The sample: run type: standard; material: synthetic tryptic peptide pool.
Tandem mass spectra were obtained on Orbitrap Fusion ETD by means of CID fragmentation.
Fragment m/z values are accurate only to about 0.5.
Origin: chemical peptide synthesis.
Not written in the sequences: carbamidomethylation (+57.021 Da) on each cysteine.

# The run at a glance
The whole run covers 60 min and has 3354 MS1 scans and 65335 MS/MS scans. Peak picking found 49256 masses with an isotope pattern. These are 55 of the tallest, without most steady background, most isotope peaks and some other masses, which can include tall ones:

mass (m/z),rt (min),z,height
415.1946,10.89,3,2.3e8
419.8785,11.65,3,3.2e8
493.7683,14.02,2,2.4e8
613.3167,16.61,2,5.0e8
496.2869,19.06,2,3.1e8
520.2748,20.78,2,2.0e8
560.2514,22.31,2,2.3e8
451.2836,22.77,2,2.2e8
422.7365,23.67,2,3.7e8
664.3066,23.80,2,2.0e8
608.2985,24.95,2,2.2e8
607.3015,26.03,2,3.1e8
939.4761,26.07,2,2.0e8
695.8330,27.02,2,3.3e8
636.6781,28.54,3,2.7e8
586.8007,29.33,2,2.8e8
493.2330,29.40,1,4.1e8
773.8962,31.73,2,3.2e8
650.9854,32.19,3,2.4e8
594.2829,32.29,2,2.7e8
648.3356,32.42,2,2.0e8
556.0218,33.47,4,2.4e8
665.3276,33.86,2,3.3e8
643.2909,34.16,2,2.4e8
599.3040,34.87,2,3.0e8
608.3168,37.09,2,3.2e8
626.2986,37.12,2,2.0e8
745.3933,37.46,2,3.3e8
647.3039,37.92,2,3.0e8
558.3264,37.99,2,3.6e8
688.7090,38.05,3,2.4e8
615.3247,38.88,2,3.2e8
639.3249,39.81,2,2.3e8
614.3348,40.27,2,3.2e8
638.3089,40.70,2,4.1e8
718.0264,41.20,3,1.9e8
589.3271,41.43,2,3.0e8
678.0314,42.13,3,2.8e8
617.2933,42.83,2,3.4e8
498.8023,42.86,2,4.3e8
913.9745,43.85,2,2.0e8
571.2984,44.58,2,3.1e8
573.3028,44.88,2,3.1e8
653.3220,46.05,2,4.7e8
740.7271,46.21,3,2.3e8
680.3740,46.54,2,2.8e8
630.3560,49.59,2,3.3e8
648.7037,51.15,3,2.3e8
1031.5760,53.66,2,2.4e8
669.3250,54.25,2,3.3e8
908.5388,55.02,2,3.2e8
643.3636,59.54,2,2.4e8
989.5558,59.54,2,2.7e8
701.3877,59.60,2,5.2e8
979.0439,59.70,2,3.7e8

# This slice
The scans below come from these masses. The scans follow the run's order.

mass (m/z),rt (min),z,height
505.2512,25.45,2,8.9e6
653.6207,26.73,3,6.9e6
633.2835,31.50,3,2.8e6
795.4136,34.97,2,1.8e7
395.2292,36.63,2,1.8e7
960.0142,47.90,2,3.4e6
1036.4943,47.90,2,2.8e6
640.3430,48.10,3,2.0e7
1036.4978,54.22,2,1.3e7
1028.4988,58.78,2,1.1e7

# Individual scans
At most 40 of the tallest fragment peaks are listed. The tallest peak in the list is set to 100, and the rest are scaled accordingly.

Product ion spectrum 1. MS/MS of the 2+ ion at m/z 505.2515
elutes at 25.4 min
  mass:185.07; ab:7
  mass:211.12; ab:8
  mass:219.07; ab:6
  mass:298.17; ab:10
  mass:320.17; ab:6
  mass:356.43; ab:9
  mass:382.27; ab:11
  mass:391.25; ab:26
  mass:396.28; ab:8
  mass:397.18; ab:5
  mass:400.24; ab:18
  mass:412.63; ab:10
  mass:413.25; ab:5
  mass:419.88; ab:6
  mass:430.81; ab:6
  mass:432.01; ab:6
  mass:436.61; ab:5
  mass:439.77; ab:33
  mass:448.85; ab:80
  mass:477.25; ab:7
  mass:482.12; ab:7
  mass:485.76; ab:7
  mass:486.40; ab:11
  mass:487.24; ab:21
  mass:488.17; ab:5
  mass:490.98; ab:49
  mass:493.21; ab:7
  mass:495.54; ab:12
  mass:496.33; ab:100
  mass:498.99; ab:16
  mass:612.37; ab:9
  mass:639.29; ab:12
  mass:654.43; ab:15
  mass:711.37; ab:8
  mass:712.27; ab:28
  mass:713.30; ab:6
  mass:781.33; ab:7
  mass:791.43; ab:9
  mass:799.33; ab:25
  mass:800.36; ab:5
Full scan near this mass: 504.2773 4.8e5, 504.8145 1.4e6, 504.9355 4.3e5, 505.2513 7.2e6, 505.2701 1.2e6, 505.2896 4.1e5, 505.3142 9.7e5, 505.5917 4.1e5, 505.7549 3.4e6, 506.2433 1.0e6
Plausible peptides: {"LPSPDSGHSL": 0.99}
Fragment annotation:
- b(2), 211.12
- y(2), 219.07
- b(3), 298.17
- y(8)-H2O(2+), 391.25
- b(8)(2+), 396.28
- y(8)(2+), 400.24
- y(4), 413.25
- b(9)(2+) or y(9)-H2O(2+), 439.77
- y(9)(2+), 448.85
- b(5)-NH3, 493.21
- prec-H2O(2+), 496.33
- b(7), 654.43
- y(7), 712.27
- y(7)+i, 713.30
- y(8)-H2O, 781.33
- b(8), 791.43
- y(8), 799.33
- y(8)+i, 800.36

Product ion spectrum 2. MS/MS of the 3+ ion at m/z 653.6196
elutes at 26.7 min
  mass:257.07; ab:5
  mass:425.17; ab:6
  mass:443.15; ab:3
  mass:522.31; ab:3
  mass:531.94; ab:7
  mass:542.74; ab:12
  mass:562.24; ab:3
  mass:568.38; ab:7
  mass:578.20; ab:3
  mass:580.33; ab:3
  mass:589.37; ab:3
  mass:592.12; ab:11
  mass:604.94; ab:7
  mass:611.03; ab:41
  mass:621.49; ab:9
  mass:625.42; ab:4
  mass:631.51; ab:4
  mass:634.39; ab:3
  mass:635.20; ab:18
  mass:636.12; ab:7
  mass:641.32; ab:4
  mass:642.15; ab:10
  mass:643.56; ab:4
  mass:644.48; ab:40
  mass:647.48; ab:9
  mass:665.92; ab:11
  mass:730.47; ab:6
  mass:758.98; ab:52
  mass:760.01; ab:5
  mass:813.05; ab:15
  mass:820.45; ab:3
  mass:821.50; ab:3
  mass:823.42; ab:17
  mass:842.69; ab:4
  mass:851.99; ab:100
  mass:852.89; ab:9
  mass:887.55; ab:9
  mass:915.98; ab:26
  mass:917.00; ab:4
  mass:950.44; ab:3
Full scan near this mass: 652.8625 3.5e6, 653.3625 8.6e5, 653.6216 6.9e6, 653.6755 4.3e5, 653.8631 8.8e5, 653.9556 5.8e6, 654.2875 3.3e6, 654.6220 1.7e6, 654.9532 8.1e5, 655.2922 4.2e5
Plausible peptides: {"GAGAGEGEFVCGECGKAFR": 0.99}
Fragment annotation:
- b(4), 257.07
- b(6)-H2O, 425.17
- b(6), 443.15
- y(9)(2+), 542.74
- y(5), 578.20
- y(10)(2+) or y(16)(3+), 592.12
- y(17)(3+) or b(13)(2+), 611.03
- y(11)(2+), 665.92
- y(12)(2+), 730.47
- y(13)(2+), 758.98
- y(14)(2+), 823.42
- y(15)(2+), 851.99
- y(16)(2+), 887.55
- y(17)(2+), 915.98

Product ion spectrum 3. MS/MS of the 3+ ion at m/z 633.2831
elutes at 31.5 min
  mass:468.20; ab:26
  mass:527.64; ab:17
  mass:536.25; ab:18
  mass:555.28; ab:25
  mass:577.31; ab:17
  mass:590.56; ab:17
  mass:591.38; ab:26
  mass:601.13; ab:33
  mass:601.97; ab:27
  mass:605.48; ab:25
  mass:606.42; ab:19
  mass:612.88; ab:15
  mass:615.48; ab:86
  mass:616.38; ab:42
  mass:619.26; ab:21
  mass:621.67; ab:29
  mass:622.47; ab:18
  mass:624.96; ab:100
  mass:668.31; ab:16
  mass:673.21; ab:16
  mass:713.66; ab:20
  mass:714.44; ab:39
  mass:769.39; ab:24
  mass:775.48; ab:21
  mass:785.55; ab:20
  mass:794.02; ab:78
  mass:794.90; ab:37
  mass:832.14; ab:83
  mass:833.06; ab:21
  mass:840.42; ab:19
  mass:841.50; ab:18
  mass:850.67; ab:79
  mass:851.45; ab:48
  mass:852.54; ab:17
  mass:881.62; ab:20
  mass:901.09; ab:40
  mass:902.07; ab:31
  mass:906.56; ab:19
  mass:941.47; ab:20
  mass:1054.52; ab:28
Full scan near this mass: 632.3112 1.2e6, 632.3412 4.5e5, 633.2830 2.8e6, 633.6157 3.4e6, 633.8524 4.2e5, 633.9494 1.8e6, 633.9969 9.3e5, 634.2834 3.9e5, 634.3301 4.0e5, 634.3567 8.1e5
Plausible peptides: {"PTICFVYDQTHSNCR": 0.99}
Fragment annotation:
- y(4), 536.25
- y(14)(3+), 601.13
- b(5), 619.26
- y(5), 673.21
- y(11)(2+), 713.66
- y(12)(2+), 794.02
- y(13)(2+), 850.67
- b(7), 881.62
- y(14)(2+), 901.09

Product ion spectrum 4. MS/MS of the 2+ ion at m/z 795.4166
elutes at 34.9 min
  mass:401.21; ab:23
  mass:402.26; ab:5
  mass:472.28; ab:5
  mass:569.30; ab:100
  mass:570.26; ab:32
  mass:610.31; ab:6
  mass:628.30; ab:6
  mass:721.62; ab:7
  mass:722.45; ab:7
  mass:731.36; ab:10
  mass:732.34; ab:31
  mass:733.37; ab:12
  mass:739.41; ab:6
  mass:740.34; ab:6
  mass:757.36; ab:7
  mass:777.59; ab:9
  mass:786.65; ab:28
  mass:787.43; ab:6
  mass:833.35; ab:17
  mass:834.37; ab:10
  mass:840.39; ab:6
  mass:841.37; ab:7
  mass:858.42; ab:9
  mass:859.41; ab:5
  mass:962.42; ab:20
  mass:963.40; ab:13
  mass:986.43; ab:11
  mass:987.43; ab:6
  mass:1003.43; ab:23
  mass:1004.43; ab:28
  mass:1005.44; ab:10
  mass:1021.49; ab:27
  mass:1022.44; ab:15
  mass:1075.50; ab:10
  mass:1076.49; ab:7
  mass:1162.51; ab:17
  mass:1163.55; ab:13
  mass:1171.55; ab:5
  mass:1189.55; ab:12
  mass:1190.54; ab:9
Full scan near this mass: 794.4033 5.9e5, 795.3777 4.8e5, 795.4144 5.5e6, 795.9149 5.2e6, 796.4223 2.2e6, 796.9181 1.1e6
Plausible peptides: {"LSNLSLETYPAPRE": 0.99}
Fragment annotation:
- y(3), 401.21
- y(3)+i, 402.26
- y(4), 472.28
- y(5), 569.30
- y(5)+i, 570.26
- b(6)-H2O, 610.31
- b(6), 628.30
- y(6), 732.34
- y(6)+i, 733.37
- b(7)-H2O, 739.41
- b(7)-NH3, 740.34
- b(7), 757.36
- prec-H2O(2+), 786.65
- y(7), 833.35
- y(7)+i, 834.37
- b(8)-H2O, 840.39
- b(8)-NH3, 841.37
- b(8), 858.42
- b(8)+i, 859.41
- y(8), 962.42
- y(8)+i, 963.40
- b(9)-H2O, 1003.43
- b(9)-NH3, 1004.43
- b(9)-NH3+i, 1005.44
- b(9), 1021.49
- b(9)+i, 1022.44
- y(9), 1075.50
- y(9)+i, 1076.49
- y(10), 1162.51
- y(10)+i, 1163.55
- b(11)-H2O, 1171.55
- b(11), 1189.55
- b(11)+i, 1190.54

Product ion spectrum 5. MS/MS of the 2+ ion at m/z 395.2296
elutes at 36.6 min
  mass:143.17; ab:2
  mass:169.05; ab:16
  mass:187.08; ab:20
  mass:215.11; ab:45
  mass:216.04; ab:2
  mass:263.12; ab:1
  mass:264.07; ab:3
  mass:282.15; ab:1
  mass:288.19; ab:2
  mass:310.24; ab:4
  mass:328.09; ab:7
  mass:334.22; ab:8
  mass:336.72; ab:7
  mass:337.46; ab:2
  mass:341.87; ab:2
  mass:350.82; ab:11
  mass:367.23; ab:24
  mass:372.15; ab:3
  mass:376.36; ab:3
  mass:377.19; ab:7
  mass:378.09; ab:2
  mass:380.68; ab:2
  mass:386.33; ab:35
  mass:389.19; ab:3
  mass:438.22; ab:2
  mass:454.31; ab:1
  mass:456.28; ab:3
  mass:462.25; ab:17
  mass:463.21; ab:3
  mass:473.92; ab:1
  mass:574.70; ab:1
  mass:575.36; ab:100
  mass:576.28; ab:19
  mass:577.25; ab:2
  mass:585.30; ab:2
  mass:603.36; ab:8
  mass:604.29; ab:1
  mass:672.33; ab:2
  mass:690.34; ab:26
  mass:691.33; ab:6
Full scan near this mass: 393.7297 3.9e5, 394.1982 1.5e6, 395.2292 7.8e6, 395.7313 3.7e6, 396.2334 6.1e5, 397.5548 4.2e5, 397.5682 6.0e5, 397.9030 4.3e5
Plausible peptides: {"VDLKFPA": 0.99}
Fragment annotation:
- y(2)-H2O, 169.05
- y(2) or a(2), 187.08
- b(2), 215.11
- b(3)-H2O, 310.24
- b(3), 328.09
- y(3), 334.22
- y(6)-H2O(2+), 336.72
- b(6)(2+), 350.82
- prec-H2O(2+), 386.33
- b(4), 456.28
- y(4), 462.25
- y(4)+i, 463.21
- y(5), 575.36
- y(5)+i, 576.28
- b(5), 603.36
- b(5)+i, 604.29
- y(6), 690.34
- y(6)+i, 691.33

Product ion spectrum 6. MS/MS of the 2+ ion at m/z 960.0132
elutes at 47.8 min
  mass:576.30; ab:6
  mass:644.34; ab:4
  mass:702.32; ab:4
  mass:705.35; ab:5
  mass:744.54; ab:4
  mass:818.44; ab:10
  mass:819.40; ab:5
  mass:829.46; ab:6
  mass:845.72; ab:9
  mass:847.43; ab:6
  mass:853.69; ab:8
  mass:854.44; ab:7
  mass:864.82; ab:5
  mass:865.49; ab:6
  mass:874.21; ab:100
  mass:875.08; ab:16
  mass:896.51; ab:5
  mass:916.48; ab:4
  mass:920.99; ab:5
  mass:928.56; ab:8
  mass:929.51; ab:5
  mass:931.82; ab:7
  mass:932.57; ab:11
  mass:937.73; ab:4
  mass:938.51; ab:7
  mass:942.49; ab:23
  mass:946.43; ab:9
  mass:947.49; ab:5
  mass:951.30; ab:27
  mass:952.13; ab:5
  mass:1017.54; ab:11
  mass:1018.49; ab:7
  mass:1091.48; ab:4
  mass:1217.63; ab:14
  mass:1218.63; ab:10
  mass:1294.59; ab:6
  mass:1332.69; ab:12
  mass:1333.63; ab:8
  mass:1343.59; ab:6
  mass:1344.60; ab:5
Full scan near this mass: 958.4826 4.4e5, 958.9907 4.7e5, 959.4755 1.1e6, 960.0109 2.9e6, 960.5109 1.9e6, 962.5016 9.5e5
Plausible peptides: {"GDGPFLDSLAKLEAGTVTK": 0.99}
Fragment annotation:
- y(6), 576.30
- b(7), 702.32
- y(7), 705.35
- y(8), 818.44
- y(8)+i, 819.40
- y(16)(2+), 845.72
- y(17)(2+), 874.21
- y(9)-H2O, 928.56
- y(9), 946.43
- y(9)+i, 947.49
- y(10), 1017.54
- y(10)+i, 1018.49
- y(12), 1217.63
- y(12)+i, 1218.63
- y(13), 1332.69
- y(13)+i, 1333.63
- b(13), 1343.59
- b(13)+i, 1344.60

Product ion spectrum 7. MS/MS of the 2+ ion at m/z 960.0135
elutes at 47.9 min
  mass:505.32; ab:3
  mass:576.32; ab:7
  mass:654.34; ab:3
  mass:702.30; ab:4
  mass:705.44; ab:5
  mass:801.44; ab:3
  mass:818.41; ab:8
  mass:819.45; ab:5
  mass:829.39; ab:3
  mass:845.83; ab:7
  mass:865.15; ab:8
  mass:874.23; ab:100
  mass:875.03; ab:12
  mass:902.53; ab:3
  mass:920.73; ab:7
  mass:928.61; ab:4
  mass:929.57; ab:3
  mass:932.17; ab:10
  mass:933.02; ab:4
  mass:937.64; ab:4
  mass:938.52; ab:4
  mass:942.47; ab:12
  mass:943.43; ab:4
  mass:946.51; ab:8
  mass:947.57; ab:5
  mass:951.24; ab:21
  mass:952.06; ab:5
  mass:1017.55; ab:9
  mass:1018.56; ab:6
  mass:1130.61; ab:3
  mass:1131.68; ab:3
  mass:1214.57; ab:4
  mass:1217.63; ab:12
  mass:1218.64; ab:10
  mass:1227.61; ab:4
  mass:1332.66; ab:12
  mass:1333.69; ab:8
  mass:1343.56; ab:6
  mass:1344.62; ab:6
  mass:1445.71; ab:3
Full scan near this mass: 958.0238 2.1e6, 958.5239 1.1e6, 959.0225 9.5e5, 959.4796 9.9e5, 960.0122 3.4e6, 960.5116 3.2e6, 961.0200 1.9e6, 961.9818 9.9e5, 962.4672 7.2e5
Same precursor as scan 6 and at about the same time. Shared peaks include scan 6's y(6), y(7), y(8), y(9), y(10), y(12), y(13) and y(17)(2+).
Plausible peptides: {"GDGPFLDSLAKLEAGTVTK": 0.99}
Fragment annotation:
- y(5), 505.32
- y(6), 576.32
- b(7), 702.30
- y(7), 705.44
- y(8)-NH3, 801.44
- y(8), 818.41
- y(8)+i, 819.45
- y(17)(2+), 874.23
- b(9), 902.53
- y(9)-H2O, 928.61
- y(9), 946.51
- y(9)+i, 947.57
- prec-H2O(2+), 951.24
- y(10), 1017.55
- y(10)+i, 1018.56
- y(11), 1130.61
- b(12), 1214.57
- y(12), 1217.63
- y(12)+i, 1218.64
- y(13), 1332.66
- y(13)+i, 1333.69
- b(13), 1343.56
- b(13)+i, 1344.62
- y(14), 1445.71

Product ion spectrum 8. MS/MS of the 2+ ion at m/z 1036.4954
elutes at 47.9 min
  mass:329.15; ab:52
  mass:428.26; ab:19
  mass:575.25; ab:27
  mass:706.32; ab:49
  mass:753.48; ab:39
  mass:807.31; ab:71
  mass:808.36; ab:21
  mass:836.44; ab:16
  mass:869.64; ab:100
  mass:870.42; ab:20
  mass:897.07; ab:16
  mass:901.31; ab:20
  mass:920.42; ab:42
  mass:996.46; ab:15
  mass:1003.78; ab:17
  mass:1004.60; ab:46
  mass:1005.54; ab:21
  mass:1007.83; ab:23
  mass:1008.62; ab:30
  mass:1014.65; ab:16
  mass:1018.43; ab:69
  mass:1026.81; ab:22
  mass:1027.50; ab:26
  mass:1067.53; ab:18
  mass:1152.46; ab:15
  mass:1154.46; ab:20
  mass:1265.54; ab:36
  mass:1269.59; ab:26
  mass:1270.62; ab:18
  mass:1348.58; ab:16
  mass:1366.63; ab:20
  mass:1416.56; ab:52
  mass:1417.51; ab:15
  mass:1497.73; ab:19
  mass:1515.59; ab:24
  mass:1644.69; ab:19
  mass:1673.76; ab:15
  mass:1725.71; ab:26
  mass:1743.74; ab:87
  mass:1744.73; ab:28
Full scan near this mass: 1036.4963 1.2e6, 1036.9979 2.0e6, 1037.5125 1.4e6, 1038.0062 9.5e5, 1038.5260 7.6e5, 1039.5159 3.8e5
Plausible peptides: {"LADVSAVM(+15.99)DSFLTMM(+15.99)VPGR": 0.95}
Fragment annotation:
- y(3), 329.15
- y(4), 428.26
- y(5), 575.25
- y(6), 706.32
- y(7), 807.31
- y(7)+i, 808.36
- y(8), 920.42
- prec-H2O(2+), 1027.50
- y(9), 1067.53
- b(11), 1152.46
- y(10), 1154.46
- b(12), 1265.54
- y(11), 1269.59
- y(11)+i, 1270.62
- b(13)-H2O, 1348.58
- b(13), 1366.63
- y(12), 1416.56
- y(12)+i, 1417.51
- b(14), 1497.73
- y(13), 1515.59
- b(15), 1644.69
- y(15), 1673.76
- b(16)-H2O, 1725.71
- b(16), 1743.74
- b(16)+i, 1744.73

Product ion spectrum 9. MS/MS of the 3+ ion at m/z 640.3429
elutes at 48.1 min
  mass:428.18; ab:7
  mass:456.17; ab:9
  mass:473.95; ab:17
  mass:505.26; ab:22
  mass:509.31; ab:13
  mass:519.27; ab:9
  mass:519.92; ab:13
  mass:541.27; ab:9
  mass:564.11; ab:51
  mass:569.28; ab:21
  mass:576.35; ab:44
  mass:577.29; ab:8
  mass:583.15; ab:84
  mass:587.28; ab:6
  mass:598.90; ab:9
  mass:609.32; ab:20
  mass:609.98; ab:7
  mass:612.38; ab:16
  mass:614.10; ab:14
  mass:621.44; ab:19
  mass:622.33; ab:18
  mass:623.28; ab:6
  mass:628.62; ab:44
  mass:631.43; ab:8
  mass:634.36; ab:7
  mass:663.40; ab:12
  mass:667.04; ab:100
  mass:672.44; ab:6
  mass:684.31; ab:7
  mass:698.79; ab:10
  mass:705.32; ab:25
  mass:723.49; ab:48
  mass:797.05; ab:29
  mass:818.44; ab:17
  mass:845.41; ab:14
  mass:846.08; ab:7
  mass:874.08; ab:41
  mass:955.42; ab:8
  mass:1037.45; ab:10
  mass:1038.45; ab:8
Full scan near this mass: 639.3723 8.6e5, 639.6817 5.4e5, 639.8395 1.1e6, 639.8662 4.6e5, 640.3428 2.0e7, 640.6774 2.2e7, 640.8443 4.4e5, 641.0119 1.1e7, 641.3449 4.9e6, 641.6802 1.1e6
Same neutral mass as scan 6, at another charge and at about the same time. Shared peaks include scan 6's y(6), y(7), y(8), y(16)(2+) and y(17)(2+).
Plausible peptides: {"GDGPFLDSLAKLEAGTVTK": 0.99}
Fragment annotation:
- b(5)-H2O, 456.17
- y(9)(2+), 473.95
- y(5), 505.26
- y(10)(2+), 509.31
- y(16)(3+), 564.11
- b(6)-H2O, 569.28
- y(6), 576.35
- y(6)+i, 577.29
- y(17)(3+), 583.15
- b(6), 587.28
- b(12)-H2O(2+), 598.90
- y(12)(2+), 609.32
- y(18)(3+), 621.44
- prec-H2O(3+), 634.36
- b(13)-H2O(2+), 663.40
- y(13)(2+), 667.04
- b(13)(2+), 672.44
- b(7)-H2O, 684.31
- b(14)-H2O(2+), 698.79
- y(7), 705.32
- y(14)(2+), 723.49
- y(15)(2+), 797.05
- y(8), 818.44
- y(16)(2+), 845.41
- y(17)(2+), 874.08
- b(10)-H2O, 955.42

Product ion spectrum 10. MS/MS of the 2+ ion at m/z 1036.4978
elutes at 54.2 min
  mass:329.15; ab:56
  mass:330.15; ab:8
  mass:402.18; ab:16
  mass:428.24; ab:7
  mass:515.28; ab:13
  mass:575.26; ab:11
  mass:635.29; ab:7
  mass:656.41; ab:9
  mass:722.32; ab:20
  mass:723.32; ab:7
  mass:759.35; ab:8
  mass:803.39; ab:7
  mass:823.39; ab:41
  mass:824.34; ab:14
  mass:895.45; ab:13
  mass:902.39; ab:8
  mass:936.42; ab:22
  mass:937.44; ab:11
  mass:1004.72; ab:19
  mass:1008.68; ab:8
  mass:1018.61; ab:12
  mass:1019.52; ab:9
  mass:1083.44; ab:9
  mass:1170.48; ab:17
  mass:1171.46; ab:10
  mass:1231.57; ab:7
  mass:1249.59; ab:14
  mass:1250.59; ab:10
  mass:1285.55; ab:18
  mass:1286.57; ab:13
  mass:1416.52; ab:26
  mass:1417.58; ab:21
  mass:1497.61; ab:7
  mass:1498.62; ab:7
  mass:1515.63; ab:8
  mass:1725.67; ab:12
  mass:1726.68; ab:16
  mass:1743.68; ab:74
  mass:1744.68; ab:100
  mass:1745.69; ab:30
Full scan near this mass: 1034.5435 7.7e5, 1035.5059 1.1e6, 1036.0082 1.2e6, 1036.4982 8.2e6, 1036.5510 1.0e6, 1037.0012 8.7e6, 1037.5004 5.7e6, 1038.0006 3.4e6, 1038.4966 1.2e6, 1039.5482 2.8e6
Same precursor as scan 8, but 6 min later. A modification may sit on another residue here, which would move the fragments between the two sites. Shared peaks include scan 8's b(16), y(3), y(4), y(5), y(12) and y(13).
Plausible peptides: {"LADVSAVMDSFLTM(+15.99)M(+15.99)VPGR": 0.99}
Fragment annotation:
- y(3), 329.15
- y(4), 428.24
- y(5), 575.26
- b(7), 656.41
- y(6), 722.32
- y(6)+i, 723.32
- a(8), 759.35
- y(7), 823.39
- y(7)+i, 824.34
- b(9), 902.39
- y(8), 936.42
- y(8)+i, 937.44
- y(9), 1083.44
- y(10), 1170.48
- y(10)+i, 1171.46
- b(12)-H2O, 1231.57
- b(12), 1249.59
- b(12)+i, 1250.59
- y(11), 1285.55
- y(11)+i, 1286.57
- y(12), 1416.52
- y(12)+i, 1417.58
- y(13)-NH3, 1498.62
- y(13), 1515.63
- b(16)-H2O, 1725.67
- b(16), 1743.68

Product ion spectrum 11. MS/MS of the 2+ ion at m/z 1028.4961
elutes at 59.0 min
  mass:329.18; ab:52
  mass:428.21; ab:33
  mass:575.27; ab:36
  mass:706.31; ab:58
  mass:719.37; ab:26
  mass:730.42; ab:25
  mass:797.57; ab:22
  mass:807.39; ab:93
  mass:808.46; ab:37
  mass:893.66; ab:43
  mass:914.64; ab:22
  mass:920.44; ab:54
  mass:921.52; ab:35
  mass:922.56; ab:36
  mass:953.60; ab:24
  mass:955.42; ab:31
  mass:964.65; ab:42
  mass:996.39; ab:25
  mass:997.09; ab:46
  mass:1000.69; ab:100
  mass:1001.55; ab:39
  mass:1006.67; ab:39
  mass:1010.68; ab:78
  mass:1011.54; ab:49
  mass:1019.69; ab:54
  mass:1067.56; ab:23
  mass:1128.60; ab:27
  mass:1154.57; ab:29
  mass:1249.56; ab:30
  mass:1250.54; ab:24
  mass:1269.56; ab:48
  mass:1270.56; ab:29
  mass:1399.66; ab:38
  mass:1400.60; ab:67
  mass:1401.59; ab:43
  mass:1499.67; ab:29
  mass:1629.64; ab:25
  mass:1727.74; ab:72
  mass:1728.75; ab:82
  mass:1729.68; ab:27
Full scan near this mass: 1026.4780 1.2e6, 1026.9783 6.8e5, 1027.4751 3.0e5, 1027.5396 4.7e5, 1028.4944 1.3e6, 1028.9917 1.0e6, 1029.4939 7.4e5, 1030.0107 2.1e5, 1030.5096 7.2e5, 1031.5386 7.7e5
Against scan 8, this peptide measures about 16.00 Da lighter. Recurring here: scan 8's y(4), y(5), y(6), y(7), y(8), y(9), y(10) and y(11). Shifted by that mass: that scan's b(12) to 1249.56, b(16) to 1727.74, y(12) to 1400.60, y(13) to 1499.67.
Plausible peptides: {"LADVSAVMDSFLTMM(+15.99)VPGR": 0.85, "LADVSAVMDSFLTM(+15.99)MVPGR": 0.10}
Fragment annotation (first sequence):
- y(3), 329.18
- y(4), 428.21
- y(5), 575.27
- y(6), 706.31
- y(7), 807.39
- y(7)+i, 808.46
- y(8), 920.44
- y(8)+i, 921.52
- prec-H2O(2+), 1019.69
- y(9), 1067.56
- y(10), 1154.57
- b(12), 1249.56
- b(12)+i, 1250.54
- y(11), 1269.56
- y(11)+i, 1270.56
- y(12), 1400.60
- y(12)+i, 1401.59
- y(13), 1499.67
- b(16), 1727.74
- b(16)+i, 1728.75

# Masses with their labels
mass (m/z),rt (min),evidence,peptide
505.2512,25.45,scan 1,LPSPDSGHSL
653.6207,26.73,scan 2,GAGAGEGEFVCGECGKAFR
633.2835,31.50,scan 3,PTICFVYDQTHSNCR
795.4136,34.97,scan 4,LSNLSLETYPAPRE
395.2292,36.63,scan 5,VDLKFPA
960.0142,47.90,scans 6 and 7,GDGPFLDSLAKLEAGTVTK
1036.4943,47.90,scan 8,LADVSAVM(+15.99)DSFLTMM(+15.99)VPGR
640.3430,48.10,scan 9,GDGPFLDSLAKLEAGTVTK
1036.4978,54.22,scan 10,LADVSAVMDSFLTM(+15.99)M(+15.99)VPGR
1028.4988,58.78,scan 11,LADVSAVMDSFLTMM(+15.99)VPGR (site uncertain)